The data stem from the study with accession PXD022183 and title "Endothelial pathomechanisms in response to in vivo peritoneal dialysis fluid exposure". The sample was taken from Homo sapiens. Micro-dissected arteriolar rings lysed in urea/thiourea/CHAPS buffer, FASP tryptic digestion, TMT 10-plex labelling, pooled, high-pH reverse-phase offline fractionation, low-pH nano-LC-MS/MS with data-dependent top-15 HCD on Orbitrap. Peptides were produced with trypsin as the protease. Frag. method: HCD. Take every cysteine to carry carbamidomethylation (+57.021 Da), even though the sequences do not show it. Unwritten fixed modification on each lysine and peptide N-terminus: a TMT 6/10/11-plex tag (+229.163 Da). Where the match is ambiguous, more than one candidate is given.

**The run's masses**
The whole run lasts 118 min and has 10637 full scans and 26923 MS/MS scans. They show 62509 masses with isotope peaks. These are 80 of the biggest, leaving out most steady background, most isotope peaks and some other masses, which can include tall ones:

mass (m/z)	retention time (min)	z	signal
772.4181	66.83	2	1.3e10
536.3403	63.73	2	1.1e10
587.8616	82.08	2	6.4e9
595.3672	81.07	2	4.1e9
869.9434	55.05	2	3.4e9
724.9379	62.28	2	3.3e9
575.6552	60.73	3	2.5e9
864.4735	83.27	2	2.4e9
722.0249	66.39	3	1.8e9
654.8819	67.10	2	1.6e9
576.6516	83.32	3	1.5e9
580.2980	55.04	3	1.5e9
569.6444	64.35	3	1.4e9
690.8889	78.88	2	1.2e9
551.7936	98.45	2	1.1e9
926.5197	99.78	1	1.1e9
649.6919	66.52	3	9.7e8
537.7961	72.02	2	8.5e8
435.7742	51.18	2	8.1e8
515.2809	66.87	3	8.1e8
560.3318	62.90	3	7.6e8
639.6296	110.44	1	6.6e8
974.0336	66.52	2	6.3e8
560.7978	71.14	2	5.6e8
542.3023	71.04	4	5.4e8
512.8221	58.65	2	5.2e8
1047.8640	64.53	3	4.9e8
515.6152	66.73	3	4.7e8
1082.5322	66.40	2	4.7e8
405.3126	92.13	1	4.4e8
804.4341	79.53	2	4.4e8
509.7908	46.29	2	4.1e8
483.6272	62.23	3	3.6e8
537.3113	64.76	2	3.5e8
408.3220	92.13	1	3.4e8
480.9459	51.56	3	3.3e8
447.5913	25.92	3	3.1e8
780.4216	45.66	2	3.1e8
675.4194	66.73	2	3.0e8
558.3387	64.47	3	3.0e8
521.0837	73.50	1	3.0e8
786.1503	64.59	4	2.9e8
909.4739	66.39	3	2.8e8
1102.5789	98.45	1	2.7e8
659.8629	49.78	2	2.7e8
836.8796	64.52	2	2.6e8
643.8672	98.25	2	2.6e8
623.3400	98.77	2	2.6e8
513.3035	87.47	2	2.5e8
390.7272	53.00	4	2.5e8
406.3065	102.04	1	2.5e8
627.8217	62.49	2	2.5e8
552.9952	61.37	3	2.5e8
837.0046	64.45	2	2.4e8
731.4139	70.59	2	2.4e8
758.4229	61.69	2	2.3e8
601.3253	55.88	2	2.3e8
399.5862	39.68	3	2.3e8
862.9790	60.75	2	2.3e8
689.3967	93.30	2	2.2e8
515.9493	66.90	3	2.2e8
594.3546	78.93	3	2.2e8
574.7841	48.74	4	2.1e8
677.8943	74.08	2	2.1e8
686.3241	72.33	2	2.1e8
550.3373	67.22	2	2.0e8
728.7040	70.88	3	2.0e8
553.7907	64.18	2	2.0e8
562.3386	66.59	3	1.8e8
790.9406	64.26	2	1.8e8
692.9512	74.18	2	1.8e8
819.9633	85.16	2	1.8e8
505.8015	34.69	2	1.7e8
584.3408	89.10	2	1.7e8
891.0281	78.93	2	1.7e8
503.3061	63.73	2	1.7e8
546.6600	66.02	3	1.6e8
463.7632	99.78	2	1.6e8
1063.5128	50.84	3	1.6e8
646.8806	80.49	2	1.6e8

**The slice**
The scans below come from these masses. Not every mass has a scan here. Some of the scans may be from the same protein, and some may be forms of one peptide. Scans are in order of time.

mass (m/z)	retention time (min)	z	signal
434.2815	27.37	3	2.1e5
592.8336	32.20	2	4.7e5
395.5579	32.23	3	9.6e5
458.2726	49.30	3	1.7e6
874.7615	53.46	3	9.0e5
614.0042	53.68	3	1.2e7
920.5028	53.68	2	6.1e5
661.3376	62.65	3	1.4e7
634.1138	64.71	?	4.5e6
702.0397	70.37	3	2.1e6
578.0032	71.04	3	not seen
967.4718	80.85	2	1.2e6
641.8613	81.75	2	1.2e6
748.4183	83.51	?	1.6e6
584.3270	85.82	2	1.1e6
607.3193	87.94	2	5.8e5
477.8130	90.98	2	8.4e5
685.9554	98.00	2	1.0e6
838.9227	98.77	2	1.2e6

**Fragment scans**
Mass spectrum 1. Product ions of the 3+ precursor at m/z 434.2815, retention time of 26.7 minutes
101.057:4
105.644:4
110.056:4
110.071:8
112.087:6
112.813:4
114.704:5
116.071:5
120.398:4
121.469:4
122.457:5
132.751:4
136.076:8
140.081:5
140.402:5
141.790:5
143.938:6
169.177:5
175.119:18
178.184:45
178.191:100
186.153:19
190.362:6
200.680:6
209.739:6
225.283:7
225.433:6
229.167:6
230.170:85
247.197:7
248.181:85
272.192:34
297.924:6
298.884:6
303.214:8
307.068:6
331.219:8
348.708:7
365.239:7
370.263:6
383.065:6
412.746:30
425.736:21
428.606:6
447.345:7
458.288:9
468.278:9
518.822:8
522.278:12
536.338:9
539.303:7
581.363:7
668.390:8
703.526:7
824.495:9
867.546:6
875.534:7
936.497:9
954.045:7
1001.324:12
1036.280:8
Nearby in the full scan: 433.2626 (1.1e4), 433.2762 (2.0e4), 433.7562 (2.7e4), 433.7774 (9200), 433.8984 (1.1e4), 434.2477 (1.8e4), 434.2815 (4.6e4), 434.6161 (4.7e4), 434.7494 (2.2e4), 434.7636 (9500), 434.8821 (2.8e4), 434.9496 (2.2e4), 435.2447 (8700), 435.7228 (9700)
Peptide: unidentified

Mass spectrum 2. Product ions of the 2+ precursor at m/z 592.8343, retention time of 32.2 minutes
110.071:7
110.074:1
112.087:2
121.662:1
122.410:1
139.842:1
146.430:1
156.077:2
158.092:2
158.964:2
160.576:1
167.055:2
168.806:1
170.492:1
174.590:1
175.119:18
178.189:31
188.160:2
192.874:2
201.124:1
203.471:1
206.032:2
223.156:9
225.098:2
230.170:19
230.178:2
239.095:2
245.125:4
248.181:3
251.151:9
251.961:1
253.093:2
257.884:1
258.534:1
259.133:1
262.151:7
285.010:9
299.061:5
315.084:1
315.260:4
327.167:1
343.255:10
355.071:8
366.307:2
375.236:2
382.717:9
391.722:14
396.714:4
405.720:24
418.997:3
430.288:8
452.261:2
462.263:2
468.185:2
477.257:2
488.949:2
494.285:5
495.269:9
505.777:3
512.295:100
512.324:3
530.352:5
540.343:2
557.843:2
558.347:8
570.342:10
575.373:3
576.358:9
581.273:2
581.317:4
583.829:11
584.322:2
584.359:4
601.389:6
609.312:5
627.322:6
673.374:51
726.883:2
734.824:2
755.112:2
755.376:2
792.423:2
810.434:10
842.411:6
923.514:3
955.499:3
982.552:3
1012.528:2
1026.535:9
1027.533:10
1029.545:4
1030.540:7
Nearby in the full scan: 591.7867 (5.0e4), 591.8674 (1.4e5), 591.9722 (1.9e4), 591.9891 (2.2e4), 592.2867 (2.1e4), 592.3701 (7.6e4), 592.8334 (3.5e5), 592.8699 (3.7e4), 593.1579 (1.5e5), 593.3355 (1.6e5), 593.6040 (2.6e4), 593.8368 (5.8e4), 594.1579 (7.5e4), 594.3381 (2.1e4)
Peptide: LSQN[Deamidated]HISR
Est. probability: 99%
From: Prolargin (PRELP, P51888)
Peak assignments:
110.071 imm. H
112.087 imm. R-NH3
158.092 y1-NH3
175.119 y1
201.124 int(IS)
223.156 int(HI-CO)
225.098 int(N[Deamidated]H-CO)
230.170 whole tag
245.125 y2-NH3
251.151 int(HI)
253.093 int(N[Deamidated]H)
262.151 y2
315.260 a1
343.255 b1
375.236 y3
396.714 b5-H2O 2+
405.720 b5 2+
430.288 b2
462.263 b6 2+
468.185 int(SQN[Deamidated]H)
494.285 y4-H2O
495.269 y4-NH3
505.777 b7 2+
512.295 y4
530.352 a3
558.347 b3
583.829 parent-H2O 2+
584.322 parent-NH3 2+
609.312 y5-H2O
627.322 y5
673.374 b4
755.376 y6
792.423 b5-H2O
810.434 b5
842.411 y7
923.514 b6

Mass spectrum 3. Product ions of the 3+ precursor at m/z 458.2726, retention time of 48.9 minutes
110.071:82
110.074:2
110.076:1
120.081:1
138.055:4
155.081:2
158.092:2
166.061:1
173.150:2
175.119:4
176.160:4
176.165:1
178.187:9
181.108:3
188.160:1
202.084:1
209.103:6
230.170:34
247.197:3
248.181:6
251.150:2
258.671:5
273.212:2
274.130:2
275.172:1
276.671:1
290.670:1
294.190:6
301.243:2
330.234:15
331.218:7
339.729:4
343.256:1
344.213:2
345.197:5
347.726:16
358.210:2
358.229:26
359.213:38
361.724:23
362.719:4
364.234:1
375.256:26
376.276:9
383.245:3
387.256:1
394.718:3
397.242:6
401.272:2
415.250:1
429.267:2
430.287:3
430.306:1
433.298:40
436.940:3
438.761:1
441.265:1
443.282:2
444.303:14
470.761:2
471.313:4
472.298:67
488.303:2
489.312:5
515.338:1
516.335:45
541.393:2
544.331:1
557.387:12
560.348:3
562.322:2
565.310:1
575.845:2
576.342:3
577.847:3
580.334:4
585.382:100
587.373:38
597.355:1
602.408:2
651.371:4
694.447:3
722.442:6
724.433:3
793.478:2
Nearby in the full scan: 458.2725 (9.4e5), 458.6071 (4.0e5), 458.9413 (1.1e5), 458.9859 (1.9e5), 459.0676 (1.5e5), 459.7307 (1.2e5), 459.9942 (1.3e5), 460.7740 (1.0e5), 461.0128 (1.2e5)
Peptide: EILHAM[Oxidation]GK
Est. probability: 99%
From: Amine oxidase [flavin-containing] B (MAOB, P27338)
Peak assignments:
110.071 imm. H
181.108 int(HA-CO)
209.103 int(HA)
230.170 whole tag
251.150 int(LH)
258.671 y3-CH4SO 2+
290.670 y3 2+
331.218 a1
359.213 b1
361.724 b4 2+
362.719 y5-CH4SO 2+
364.234 int(ILH)
376.276 y1
394.718 y5 2+
397.242 b5 2+
433.298 y2
436.940 parent-CH4SO 3+
444.303 a2
470.761 b6 2+
472.298 b2
516.335 y3-CH4SO
557.387 a3
562.322 y3-H2O
580.334 y3
585.382 b3
587.373 y4-CH4SO
651.371 y4
694.447 a4
722.442 b4
724.433 y5-CH4SO
793.478 b5

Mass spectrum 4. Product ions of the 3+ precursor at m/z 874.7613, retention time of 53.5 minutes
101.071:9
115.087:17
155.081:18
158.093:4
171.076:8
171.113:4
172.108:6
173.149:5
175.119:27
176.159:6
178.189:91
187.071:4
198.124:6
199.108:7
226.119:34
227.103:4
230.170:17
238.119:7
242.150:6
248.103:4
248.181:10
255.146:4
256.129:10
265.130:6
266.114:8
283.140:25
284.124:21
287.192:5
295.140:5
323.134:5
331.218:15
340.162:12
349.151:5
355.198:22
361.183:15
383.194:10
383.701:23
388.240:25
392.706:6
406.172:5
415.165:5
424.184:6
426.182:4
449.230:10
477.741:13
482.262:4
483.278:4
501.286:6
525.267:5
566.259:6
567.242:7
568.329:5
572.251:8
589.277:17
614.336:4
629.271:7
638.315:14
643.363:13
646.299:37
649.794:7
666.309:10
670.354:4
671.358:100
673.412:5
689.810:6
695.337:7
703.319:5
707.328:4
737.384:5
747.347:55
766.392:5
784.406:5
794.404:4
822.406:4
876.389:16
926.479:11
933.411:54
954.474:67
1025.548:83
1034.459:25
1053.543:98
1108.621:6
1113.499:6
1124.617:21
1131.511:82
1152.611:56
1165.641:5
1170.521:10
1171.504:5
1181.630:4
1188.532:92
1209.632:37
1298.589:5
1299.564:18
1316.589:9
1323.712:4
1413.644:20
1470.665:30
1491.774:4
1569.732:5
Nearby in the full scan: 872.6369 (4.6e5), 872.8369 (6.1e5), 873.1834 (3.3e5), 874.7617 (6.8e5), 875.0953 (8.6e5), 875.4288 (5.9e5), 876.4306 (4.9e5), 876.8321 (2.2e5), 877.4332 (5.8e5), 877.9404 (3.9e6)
Peptide: TGP[Oxidation]P[Oxidation]GP[Oxidation]P[Oxidation]GVVGPQGPTGETGPMGER
Est. probability: 75%
From: Collagen alpha-1(V) chain (COL5A1, P20908), if the peptide is right
Peak assignments:
101.071 imm. Q
155.081 int(GP)
158.093 y1-NH3
171.076 int(GP[Oxidation])
171.113 int(PT-CO)
175.119 y1
187.071 int(GE)
198.124 int(PQ-CO)
199.108 int(PT)
226.119 int(PQ)
227.103 int(P[Oxidation]P[Oxidation])
230.170 whole tag
238.119 int(GPT-H2O)
256.129 int(GPT)
283.140 int(GPQ)
284.124 int(GP[Oxidation]P[Oxidation])
295.140 y5 2+
331.218 b1
340.162 int(GPQG)
361.183 y3
383.194 int(P[Oxidation]P[Oxidation]GV)
388.240 b2
415.165 int(PMGE)
482.262 int(P[Oxidation]P[Oxidation]GVV)
483.278 b3-H2O
501.286 b3
566.259 y11 2+
567.242 int(P[Oxidation]P[Oxidation]GP[Oxidation]P[Oxidation]G)
572.251 y5-NH3
589.277 y5
614.336 b4
629.271 y6-NH3
643.363 a5
646.299 y6
649.794 y13-H2O 2+
671.358 b5
707.328 y14 2+
747.347 y7
766.392 b6-H2O
784.406 b6
876.389 y8
926.479 a8
933.411 y9
954.474 b8
1025.548 a9
1034.459 y10
1053.543 b9
1113.499 y11-H2O
1124.617 a10
1131.511 y11
1152.611 b10
1170.521 y12-H2O
1171.504 y12-NH3
1181.630 a11
1188.532 y12
1209.632 b11
1298.589 y13-H2O
1299.564 y13-NH3
1316.589 y13
1413.644 y14
1470.665 y15
1491.774 b14
1569.732 y16

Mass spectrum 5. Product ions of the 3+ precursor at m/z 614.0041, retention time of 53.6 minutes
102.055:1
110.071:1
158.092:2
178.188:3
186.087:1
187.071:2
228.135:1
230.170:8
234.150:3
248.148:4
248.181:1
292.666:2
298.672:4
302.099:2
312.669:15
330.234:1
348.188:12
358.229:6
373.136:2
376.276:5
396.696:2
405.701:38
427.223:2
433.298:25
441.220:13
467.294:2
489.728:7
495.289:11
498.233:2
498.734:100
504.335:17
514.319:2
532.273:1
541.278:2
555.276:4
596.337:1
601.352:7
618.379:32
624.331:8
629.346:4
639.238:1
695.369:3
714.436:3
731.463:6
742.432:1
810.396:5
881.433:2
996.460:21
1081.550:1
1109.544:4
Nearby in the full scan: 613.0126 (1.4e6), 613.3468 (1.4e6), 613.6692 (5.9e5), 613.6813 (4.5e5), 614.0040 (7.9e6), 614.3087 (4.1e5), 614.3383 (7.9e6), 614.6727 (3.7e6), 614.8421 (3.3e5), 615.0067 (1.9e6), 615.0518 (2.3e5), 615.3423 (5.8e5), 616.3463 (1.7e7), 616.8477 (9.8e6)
Peptide: QHEADADLINAGK
Est. probability: 99%
From: Succinyl-CoA:3-ketoacid coenzyme A transferase 1, mitochondrial (OXCT1, P55809)
Peak assignments:
102.055 imm. E
110.071 imm. H
158.092 int(NA-CO)
186.087 int(NA)
187.071 int(AD)
228.135 int(IN)
230.170 whole tag
248.148 b2 2+
302.099 int(DAD)
312.669 b3 2+
330.234 a1
348.188 b4 2+
358.229 b1
373.136 int(ADAD)
376.276 y1
396.696 b5-H2O 2+
405.701 b5 2+
433.298 y2
441.220 b6 2+
467.294 a2
489.728 b7-H2O 2+
495.289 b2
498.734 b7 2+
504.335 y3
555.276 b8 2+
596.337 a3
601.352 y4-NH3
618.379 y4
624.331 b3
695.369 b4
714.436 y5-NH3
731.463 y5
810.396 b5
881.433 b6
996.460 b7
1081.550 a8
1109.544 b8

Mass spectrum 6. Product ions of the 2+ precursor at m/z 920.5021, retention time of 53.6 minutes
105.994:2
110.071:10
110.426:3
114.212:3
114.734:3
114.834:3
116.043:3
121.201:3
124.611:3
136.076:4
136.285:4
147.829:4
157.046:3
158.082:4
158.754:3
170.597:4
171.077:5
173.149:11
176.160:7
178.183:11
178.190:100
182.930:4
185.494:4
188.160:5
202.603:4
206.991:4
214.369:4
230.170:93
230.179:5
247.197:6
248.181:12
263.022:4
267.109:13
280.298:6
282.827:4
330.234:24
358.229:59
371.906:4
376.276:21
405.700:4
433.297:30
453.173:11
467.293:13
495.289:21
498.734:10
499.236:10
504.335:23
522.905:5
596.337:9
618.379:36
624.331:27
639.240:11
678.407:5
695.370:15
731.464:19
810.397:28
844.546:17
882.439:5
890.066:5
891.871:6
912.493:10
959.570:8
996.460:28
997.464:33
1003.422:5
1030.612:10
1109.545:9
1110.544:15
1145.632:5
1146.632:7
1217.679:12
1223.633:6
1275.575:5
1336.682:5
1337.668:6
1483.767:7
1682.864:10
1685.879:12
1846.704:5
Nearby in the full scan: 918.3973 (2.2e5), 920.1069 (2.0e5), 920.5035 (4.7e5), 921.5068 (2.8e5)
The same neutral mass as scan 5, in a different charge state and at about the same time. Recurring here: that scan's b7, b7 2+, b8, y1, y2, y3, y4 and y5.
Peptide: QHEADADLINAGK
Est. probability: 99%
From: Succinyl-CoA:3-ketoacid coenzyme A transferase 1, mitochondrial (OXCT1, P55809)
Peak assignments:
110.071 imm. H
230.170 whole tag
267.109 int(HE)
330.234 a1
358.229 b1
376.276 y1
433.297 y2
453.173 int(HEAD)
467.293 a2
495.289 b2
498.734 b7 2+
499.236 b7 2+ isotope
504.335 y3
596.337 a3
618.379 y4
624.331 b3
695.370 b4
731.464 y5
810.397 b5
844.546 y6
959.570 y7
996.460 b7
997.464 b7 isotope
1030.612 y8
1109.545 b8
1145.632 y9
1336.682 b10

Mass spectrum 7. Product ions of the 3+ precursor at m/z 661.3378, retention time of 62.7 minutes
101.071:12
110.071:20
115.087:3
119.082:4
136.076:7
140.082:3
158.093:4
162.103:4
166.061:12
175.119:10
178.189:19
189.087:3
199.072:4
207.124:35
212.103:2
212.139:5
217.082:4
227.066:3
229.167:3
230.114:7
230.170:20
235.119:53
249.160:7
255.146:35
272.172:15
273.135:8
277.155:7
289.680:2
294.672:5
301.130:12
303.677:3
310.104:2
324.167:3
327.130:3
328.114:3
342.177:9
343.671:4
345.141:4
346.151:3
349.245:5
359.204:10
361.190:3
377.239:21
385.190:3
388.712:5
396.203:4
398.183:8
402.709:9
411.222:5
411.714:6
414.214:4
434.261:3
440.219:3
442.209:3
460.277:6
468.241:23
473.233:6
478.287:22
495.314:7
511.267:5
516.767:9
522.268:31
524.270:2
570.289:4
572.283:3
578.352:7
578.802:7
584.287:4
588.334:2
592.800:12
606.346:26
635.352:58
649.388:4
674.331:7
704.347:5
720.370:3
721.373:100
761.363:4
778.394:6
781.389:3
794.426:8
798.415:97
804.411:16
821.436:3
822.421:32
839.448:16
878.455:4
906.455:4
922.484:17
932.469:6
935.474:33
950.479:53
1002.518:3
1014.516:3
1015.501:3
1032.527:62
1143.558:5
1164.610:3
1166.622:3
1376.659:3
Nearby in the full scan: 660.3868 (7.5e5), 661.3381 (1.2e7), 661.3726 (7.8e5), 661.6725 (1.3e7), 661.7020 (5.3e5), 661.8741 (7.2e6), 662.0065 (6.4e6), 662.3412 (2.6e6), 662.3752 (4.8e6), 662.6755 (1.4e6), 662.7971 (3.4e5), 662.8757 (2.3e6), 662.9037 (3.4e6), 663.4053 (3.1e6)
Peptide: FTQDTQPHYIYSPR
Est. probability: 99%
From: Cytoplasmic dynein 1 heavy chain 1 (DYNC1H1, Q14204)
Peak assignments:
101.071 imm. Q
110.071 imm. H
136.076 imm. Y
158.093 y1-NH3
175.119 y1
189.087 int(DT-CO)
199.072 int(DT-H2O)
207.124 int(PH-CO)
212.103 int(TQ-H2O)
217.082 int(DT)
230.114 int(TQ)
230.170 whole tag
235.119 int(PH)
249.160 int(YI-CO)
255.146 y2-NH3
272.172 y2
273.135 int(HY-CO)
277.155 int(YI)
301.130 int(HY)
327.130 int(TQD-H2O)
342.177 y3-NH3
345.141 int(TQD)
349.245 a1
359.204 y3
377.239 b1
398.183 int(PHY)
414.214 int(HYI)
440.219 int(YIY)
460.277 b2-H2O
468.241 y7 2+
478.287 b2
511.267 int(PHYI)
516.767 y8 2+
522.268 y4
572.283 y9-NH3 2+
578.352 a3
584.287 b8-NH3 2+
588.334 b3-H2O
592.800 b8 2+
606.346 b3
635.352 y5
674.331 b9 2+
704.347 b4-NH3
721.373 b4
761.363 int(PHYIYS)
781.389 y6-NH3
794.426 a5
798.415 y6
804.411 b5-H2O
822.421 b5
922.484 a6
932.469 b6-H2O
935.474 y7
950.479 b6
1014.516 y8-H2O
1015.501 y8-NH3
1032.527 y8
1143.558 y9-NH3
1376.659 y11

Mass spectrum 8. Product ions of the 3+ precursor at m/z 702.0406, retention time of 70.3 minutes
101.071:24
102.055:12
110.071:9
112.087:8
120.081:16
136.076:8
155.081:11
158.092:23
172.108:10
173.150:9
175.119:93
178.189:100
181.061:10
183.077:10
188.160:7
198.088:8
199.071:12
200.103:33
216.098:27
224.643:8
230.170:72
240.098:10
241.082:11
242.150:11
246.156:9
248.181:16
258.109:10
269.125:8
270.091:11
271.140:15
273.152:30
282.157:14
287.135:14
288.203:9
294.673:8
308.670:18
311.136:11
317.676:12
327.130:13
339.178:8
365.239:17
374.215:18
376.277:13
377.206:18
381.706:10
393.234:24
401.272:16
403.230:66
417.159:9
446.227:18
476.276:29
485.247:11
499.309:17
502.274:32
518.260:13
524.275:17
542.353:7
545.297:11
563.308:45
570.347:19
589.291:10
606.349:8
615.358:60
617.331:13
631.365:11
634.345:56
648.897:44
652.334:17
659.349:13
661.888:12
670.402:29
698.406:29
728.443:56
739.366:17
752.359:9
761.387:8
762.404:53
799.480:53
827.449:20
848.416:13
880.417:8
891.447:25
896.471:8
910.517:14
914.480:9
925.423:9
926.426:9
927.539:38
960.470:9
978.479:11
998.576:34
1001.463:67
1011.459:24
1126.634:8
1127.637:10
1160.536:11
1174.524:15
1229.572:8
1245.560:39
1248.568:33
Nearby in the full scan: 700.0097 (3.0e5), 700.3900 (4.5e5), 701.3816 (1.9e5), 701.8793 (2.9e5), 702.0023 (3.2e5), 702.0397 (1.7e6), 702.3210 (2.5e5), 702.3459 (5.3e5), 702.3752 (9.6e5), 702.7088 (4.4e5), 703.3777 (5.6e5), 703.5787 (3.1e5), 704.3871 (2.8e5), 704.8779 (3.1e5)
Peptide: M[Oxidation]VSAQESQAQAILQQAR
Est. probability: 99%
From: Collagen alpha-1(V) chain (COL5A1, P20908)
Peak assignments:
101.071 imm. Q
102.055 imm. E
112.087 imm. R-NH3
158.092 y1-NH3
175.119 y1
230.170 whole tag
246.156 y2
269.125 int(SAQ-H2O)
271.140 int(AQA)
287.135 int(SAQ)
374.215 y3
377.206 b1
476.276 b2
485.247 y4-NH3
499.309 b3-CH4SO
502.274 y4
545.297 b3-H2O
563.308 b3
570.347 b4-CH4SO
606.349 a4
615.358 y5
634.345 b4
698.406 b5-CH4SO
728.443 y6
762.404 b5
799.480 y7
827.449 b6-CH4SO
891.447 b6
910.517 y8-NH3
914.480 b7-CH4SO
927.539 y8
960.470 b7-H2O
978.479 b7
998.576 y9
1126.634 y10
1127.637 y10 isotope

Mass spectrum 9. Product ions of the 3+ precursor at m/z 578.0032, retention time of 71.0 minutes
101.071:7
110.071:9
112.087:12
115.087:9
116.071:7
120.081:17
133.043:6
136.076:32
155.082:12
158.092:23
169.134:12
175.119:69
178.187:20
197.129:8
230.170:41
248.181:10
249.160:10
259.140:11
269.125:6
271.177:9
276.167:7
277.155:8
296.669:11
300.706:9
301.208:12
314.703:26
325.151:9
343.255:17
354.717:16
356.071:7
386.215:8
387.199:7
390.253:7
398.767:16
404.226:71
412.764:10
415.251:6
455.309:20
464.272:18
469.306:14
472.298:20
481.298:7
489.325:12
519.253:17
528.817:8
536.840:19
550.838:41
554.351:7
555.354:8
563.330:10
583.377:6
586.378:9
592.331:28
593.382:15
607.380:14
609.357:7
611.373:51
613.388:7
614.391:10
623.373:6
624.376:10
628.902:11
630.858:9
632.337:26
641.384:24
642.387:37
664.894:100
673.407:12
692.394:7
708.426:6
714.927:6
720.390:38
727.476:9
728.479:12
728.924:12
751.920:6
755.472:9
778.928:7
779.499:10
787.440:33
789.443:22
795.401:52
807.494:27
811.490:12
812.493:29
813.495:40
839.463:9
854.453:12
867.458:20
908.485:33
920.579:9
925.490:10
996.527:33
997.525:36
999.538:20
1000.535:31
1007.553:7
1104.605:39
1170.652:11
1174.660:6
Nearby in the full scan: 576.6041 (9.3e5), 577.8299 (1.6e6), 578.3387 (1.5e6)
Peptide: LERPVIYIDQTR
Est. probability: 99%
From: Amine oxidase [flavin-containing] B (MAOB, P27338)
Peak assignments:
101.071 imm. Q
112.087 imm. R-NH3
136.076 imm. Y
158.092 y1-NH3
169.134 int(PV-CO)
175.119 y1
197.129 int(PV)
230.170 whole tag
249.160 int(IY-CO)
259.140 y2-NH3
276.167 y2
277.155 int(IY)
314.703 b3 2+
343.255 b1
354.717 b4-NH3 2+
386.215 y3-H2O
387.199 y3-NH3
404.226 y3
412.764 b5 2+
469.306 b6 2+
472.298 b2
519.253 y4
550.838 b7 2+
607.380 b8 2+
611.373 b3-NH3
630.858 y10 2+
632.337 y5
664.894 b9 2+
708.426 b4-NH3
728.924 b10 2+
795.401 y6
807.494 b5-NH3
908.485 y7
920.579 b6-NH3
1007.553 y8
1104.605 y9

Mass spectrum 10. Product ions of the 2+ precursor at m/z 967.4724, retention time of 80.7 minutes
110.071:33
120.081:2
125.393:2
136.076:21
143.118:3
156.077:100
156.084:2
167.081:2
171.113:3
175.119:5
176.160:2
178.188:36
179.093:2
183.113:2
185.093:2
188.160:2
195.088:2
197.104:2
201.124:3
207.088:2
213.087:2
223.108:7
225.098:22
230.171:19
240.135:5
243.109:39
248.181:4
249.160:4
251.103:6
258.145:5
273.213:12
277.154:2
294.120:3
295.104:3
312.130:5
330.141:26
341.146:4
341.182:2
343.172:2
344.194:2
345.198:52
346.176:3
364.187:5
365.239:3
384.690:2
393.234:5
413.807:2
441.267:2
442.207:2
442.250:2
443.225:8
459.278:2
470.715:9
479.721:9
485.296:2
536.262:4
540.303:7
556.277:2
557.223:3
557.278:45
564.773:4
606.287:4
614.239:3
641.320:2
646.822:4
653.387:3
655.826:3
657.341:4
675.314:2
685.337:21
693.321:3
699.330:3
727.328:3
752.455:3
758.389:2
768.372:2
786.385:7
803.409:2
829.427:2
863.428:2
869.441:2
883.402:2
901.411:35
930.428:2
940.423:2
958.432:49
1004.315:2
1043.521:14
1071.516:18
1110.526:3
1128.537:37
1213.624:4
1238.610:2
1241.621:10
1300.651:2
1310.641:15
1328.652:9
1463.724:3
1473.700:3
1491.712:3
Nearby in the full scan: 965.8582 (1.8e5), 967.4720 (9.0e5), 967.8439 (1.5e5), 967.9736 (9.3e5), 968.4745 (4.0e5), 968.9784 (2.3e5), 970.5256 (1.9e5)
Peptide: DPDQTDGLGLSYLSSH
Est. probability: 99%
From: Gelsolin (GSN, P06396)
Peak assignments:
110.071 imm. H
136.076 imm. Y
143.118 int(GL-CO)
156.077 y1
171.113 int(GL)
183.113 int(LS-H2O)
185.093 int(PD-CO)
201.124 int(LS)
213.087 int(PD)
223.108 int(SY-CO)
225.098 y2-H2O
230.171 whole tag
240.135 int(GLS-H2O)
243.109 y2
249.160 int(YL-CO)
251.103 int(SY)
258.145 int(GLS)
277.154 int(YL)
312.130 y3-H2O
330.141 y3
341.146 int(PDQ)
345.198 b1
346.176 int(LSY-H2O)
364.187 int(LSY)
442.250 b2
443.225 y4
557.223 int(PDQTD)
557.278 b3
606.287 y5
614.239 int(PDQTDG)
657.341 a4
675.314 y6-H2O
685.337 b4
693.321 y6
758.389 a5
768.372 b5-H2O
786.385 b5
863.428 y8
883.402 b6-H2O
901.411 b6
940.423 b7-H2O
958.432 b7
1043.521 a8
1071.516 b8
1110.526 b9-H2O
1128.537 b9
1213.624 a10
1241.621 b10
1300.651 a11
1310.641 b11-H2O
1328.652 b11
1463.724 a12
1473.700 b12-H2O
1491.712 b12

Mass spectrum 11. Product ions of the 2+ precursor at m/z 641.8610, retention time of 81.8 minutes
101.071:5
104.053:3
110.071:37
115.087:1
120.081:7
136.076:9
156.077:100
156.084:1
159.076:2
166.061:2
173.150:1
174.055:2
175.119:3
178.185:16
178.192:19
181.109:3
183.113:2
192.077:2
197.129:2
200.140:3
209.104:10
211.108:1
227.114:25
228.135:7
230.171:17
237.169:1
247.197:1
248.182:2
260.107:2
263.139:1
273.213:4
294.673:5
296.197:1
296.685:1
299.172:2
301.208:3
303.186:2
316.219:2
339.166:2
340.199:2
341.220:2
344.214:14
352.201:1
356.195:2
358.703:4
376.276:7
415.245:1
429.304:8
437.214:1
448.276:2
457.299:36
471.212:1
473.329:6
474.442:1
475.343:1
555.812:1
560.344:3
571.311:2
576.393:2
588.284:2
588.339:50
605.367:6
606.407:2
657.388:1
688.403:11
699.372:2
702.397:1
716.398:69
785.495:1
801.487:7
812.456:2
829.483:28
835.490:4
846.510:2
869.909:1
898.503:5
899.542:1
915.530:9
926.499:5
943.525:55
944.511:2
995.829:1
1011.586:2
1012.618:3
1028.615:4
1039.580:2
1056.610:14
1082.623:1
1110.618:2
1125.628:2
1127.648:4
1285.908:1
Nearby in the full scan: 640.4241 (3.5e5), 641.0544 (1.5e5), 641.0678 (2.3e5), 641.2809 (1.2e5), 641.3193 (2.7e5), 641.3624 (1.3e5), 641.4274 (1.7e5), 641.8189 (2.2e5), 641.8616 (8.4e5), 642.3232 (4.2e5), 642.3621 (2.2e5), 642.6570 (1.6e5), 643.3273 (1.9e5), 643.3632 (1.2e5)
Peptide: NLMQLNLAH
Est. probability: 99%
From: Prolargin (PRELP, P51888)
Peak assignments:
101.071 imm. Q
104.053 imm. M
110.071 imm. H
156.077 y1
200.140 int(LN-CO)
209.104 y2-H2O
227.114 y2
228.135 int(LN)
230.171 whole tag
260.107 int(MQ)
299.172 int(NLA)
316.219 a1
340.199 y3
341.220 int(LNL)
344.214 b1
356.195 int(QLN)
429.304 a2
437.214 y4-NH3
457.299 b2
560.344 a3
571.311 b3-NH3
588.339 b3
688.403 a4
699.372 b4-NH3
716.398 b4
801.487 a5
812.456 b5-NH3
829.483 b5
915.530 a6
926.499 b6-NH3
943.525 b6
1028.615 a7
1039.580 b7-NH3
1056.610 b7
1110.618 b8-NH3
1127.648 b8

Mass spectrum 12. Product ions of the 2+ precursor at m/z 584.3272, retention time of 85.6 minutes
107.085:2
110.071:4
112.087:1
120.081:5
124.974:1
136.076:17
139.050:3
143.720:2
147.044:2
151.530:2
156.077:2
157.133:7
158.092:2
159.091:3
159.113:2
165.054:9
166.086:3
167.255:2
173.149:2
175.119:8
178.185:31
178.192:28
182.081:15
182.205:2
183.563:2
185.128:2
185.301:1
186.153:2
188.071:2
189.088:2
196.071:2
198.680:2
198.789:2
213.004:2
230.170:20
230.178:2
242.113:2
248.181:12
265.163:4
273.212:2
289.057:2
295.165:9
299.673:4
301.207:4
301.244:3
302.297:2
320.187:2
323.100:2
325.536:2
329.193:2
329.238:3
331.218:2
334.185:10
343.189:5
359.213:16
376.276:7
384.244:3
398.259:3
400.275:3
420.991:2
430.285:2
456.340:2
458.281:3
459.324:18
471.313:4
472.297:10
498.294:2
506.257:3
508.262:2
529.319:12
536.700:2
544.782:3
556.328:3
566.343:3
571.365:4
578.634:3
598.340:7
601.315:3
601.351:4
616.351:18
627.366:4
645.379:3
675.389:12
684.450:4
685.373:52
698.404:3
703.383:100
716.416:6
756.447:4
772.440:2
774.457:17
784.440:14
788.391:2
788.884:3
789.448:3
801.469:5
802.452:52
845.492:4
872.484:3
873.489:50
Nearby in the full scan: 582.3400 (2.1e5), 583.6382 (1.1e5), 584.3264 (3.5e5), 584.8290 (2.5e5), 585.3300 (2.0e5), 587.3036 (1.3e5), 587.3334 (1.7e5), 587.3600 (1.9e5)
Peptide: ELGSSVALY
Est. probability: 99%
From: Heat shock protein 75 kDa, mitochondrial (TRAP1, Q12931)
Peak assignments:
136.076 imm. Y
157.133 int(AL-CO)
182.081 y1
185.128 int(AL)
230.170 whole tag
295.165 y2
331.218 a1
359.213 b1
472.297 b2
529.319 b3
598.340 b4-H2O
616.351 b4
675.389 a5
685.373 b5-H2O
703.383 b5
774.457 a6
784.440 b6-H2O
802.452 b6
845.492 a7
873.489 b7

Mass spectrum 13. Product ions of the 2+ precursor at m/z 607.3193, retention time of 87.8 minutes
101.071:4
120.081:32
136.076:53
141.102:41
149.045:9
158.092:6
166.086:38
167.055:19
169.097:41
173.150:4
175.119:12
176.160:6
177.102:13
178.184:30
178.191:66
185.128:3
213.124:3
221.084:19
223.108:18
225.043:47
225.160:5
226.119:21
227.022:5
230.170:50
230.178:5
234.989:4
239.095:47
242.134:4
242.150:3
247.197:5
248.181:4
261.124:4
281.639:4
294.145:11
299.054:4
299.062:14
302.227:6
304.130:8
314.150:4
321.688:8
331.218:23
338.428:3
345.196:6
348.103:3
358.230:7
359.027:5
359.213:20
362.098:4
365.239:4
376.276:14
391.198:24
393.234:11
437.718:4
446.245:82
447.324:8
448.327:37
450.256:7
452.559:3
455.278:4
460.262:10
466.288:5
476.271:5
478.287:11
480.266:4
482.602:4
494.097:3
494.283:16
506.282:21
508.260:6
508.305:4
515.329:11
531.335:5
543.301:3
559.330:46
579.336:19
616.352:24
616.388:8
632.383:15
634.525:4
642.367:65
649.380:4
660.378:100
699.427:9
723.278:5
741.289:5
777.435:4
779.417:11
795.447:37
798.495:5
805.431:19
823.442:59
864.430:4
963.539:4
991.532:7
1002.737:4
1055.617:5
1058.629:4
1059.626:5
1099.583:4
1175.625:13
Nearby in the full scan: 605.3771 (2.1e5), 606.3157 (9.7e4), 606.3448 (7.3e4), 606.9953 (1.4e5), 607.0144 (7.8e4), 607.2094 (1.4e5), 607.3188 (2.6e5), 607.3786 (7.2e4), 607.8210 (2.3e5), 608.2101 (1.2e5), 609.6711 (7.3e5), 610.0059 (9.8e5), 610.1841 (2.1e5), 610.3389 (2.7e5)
Peptide: TDITYPAGF
Est. probability: 99%
From: Small ribosomal subunit protein eS4, X isoform (RPS4X, P62701)
Peak assignments:
120.081 imm. F
136.076 imm. Y
166.086 y1
223.108 y2
226.119 int(PAG)
230.170 whole tag
294.145 y3
331.218 b1
391.198 y4
446.245 b2
531.335 a3
559.330 b3
632.383 a4
642.367 b4-H2O
660.378 b4
795.447 a5
805.431 b5-H2O
823.442 b5
963.539 a7
991.532 b7

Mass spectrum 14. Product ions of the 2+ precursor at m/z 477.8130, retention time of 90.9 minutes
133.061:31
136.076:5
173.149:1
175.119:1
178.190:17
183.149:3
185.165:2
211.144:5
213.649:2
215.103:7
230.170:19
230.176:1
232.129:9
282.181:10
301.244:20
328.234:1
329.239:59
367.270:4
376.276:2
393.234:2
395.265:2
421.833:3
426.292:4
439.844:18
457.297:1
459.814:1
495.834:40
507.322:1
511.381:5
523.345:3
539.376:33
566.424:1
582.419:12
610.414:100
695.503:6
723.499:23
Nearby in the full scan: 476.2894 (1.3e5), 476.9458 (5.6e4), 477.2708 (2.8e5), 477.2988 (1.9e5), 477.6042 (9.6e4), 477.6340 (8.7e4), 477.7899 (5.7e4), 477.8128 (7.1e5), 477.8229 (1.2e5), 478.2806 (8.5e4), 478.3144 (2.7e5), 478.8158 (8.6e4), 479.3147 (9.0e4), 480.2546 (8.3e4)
Peptide: VPLAIVN
Est. probability: 98%
From: Cytoplasmic dynein 1 heavy chain 1 (DYNC1H1, Q14204)
Peak assignments:
133.061 y1
183.149 int(PL-CO)
211.144 int(PL)
215.103 y2-NH3
230.170 whole tag
232.129 y2
282.181 int(PLA)
301.244 a1
329.239 b1
395.265 int(PLAI)
426.292 b2
511.381 a3
539.376 b3
582.419 a4
610.414 b4
695.503 a5
723.499 b5

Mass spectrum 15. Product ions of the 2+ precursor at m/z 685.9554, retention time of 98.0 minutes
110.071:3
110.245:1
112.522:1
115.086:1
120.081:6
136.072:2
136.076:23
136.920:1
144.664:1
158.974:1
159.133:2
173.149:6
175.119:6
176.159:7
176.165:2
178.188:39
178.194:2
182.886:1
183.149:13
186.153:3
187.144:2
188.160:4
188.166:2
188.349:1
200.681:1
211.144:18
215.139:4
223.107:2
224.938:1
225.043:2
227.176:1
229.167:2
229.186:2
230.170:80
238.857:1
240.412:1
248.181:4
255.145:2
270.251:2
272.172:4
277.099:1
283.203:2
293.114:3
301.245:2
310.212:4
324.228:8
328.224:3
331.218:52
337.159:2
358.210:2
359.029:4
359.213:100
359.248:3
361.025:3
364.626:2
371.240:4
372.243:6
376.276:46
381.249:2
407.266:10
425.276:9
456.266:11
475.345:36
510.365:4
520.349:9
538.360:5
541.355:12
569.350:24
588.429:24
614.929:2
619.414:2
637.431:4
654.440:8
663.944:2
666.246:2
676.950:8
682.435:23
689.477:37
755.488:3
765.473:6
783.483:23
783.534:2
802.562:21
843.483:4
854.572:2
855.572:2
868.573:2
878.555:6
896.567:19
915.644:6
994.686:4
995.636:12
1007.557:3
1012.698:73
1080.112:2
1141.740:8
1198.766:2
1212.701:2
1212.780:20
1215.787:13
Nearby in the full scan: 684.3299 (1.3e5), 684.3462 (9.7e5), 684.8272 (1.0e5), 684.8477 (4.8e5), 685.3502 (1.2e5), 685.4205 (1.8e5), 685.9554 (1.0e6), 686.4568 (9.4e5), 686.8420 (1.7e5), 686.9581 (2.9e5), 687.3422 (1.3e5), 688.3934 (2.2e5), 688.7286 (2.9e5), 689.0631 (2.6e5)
Peptide: EPLLTLVK
Est. probability: 99%
From: 26S proteasome non-ATPase regulatory subunit 2 (PSMD2, Q13200)
Peak assignments:
183.149 int(PL-CO)
187.144 int(LT-CO)
211.144 int(PL)
215.139 int(LT)
227.176 int(LL)
230.170 whole tag
310.212 int(LLT-H2O)
324.228 int(PLL)
328.224 int(LLT)
331.218 a1
359.213 b1
359.248 y1-NH3
376.276 y1
425.276 int(PLLT)
456.266 b2
475.345 y2
538.360 int(PLLTL)
541.355 a3
569.350 b3
588.429 y3
637.431 int(PLLTLV)
654.440 a4
676.950 parent-H2O 2+
682.435 b4
689.477 y4
755.488 a5
765.473 b5-H2O
783.483 b5
802.562 y5
868.573 a6
878.555 b6-H2O
896.567 b6
915.644 y6
994.686 y7-H2O
995.636 b7
1012.698 y7

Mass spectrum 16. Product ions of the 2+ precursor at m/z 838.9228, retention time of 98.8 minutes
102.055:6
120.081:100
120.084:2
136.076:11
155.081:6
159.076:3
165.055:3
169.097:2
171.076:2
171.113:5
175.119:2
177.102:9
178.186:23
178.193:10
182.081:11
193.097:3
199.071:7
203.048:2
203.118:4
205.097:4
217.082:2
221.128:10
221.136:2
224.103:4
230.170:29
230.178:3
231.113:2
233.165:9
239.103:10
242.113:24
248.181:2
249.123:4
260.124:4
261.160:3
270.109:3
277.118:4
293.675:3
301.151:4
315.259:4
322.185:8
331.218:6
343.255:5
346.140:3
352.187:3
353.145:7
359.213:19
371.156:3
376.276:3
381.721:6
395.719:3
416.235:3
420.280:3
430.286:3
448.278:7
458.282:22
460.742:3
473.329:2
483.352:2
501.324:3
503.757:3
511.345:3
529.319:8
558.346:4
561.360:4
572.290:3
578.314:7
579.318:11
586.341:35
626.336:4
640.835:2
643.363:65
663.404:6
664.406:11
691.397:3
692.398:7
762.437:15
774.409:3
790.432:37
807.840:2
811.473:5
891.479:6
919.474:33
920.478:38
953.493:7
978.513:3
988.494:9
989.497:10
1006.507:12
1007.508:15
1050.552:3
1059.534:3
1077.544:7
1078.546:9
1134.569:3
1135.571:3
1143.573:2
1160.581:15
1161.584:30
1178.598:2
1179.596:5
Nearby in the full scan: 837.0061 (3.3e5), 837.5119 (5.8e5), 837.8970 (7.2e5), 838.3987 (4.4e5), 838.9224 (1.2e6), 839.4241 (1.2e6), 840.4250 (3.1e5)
Peptide: EVQGFESATFLGY
Est. probability: 99%
From: Gelsolin (GSN, P06396)
Peak assignments:
102.055 imm. E
120.081 imm. F
136.076 imm. Y
159.076 int(SA)
171.113 int(LG)
177.102 int(GF-CO)
182.081 y1
199.071 int(ES-H2O)
205.097 int(GF)
217.082 int(ES)
221.128 int(TF-CO)
230.170 whole tag
231.113 int(TF-H2O)
233.165 int(FL-CO)
239.103 y2
242.113 int(SAT-H2O)
249.123 int(TF)
260.124 int(SAT)
261.160 int(FL)
277.118 int(FE)
331.218 a1
352.187 y3
359.213 b1
430.286 a2
458.282 b2
558.346 a3
586.341 b3
626.336 b4-NH3
643.363 b4
762.437 a5
790.432 b5
891.479 a6
919.474 b6
920.478 b6 isotope
978.513 a7
988.494 b7-H2O
989.497 b7-H2O isotope
1006.507 b7
1007.508 b7 isotope
1059.534 b8-H2O
1077.544 b8
1078.546 b8 isotope
1160.581 b9-H2O
1178.598 b9

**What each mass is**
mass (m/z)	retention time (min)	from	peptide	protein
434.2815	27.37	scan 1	unassigned	-
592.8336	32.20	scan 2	LSQN[Deamidated]HISR	PRELP
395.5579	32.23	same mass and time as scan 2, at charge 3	LSQN[Deamidated]HISR	PRELP
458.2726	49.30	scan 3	EILHAM[Oxidation]GK	MAOB
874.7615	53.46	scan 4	TGP[Oxidation]P[Oxidation]GP[Oxidation]P[Oxidation]GVVGPQGPTGETGPMGER (uncertain)	COL5A1, if the peptide is right
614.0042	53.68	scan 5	QHEADADLINAGK	OXCT1
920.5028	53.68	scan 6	QHEADADLINAGK	OXCT1
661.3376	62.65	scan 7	FTQDTQPHYIYSPR	DYNC1H1
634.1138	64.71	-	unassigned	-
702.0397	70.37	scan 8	M[Oxidation]VSAQESQAQAILQQAR	COL5A1
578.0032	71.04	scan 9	LERPVIYIDQTR	MAOB
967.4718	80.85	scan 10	DPDQTDGLGLSYLSSH	GSN
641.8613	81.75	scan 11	NLMQLNLAH	PRELP
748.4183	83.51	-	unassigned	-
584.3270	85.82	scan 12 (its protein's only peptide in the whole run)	ELGSSVALY	TRAP1 (rests on one peptide)
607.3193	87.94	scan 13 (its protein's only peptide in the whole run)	TDITYPAGF	RPS4X (rests on one peptide)
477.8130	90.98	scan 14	VPLAIVN	DYNC1H1
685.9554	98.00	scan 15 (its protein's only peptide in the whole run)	EPLLTLVK	PSMD2 (rests on one peptide)
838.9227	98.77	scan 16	EVQGFESATFLGY	GSN

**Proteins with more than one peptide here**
- Scans 2 and 11: 2 peptides of Prolargin (PRELP, P51888). These scans cover residues 178-185 and 222-230 of its 382 residues.
- Scans 3 and 9: 2 peptides of Amine oxidase [flavin-containing] B (MAOB, P27338). These scans cover residues 231-242 and 449-456 of its 520 residues.
- Scans 7 and 14: 2 peptides of Cytoplasmic dynein 1 heavy chain 1 (DYNC1H1, Q14204). These scans cover residues 760-766 and 2784-2797 of its 4646 residues.
- Scans 10 and 16: 2 peptides of Gelsolin (GSN, P06396). These scans cover residues 148-160 and 398-413 of its 782 residues.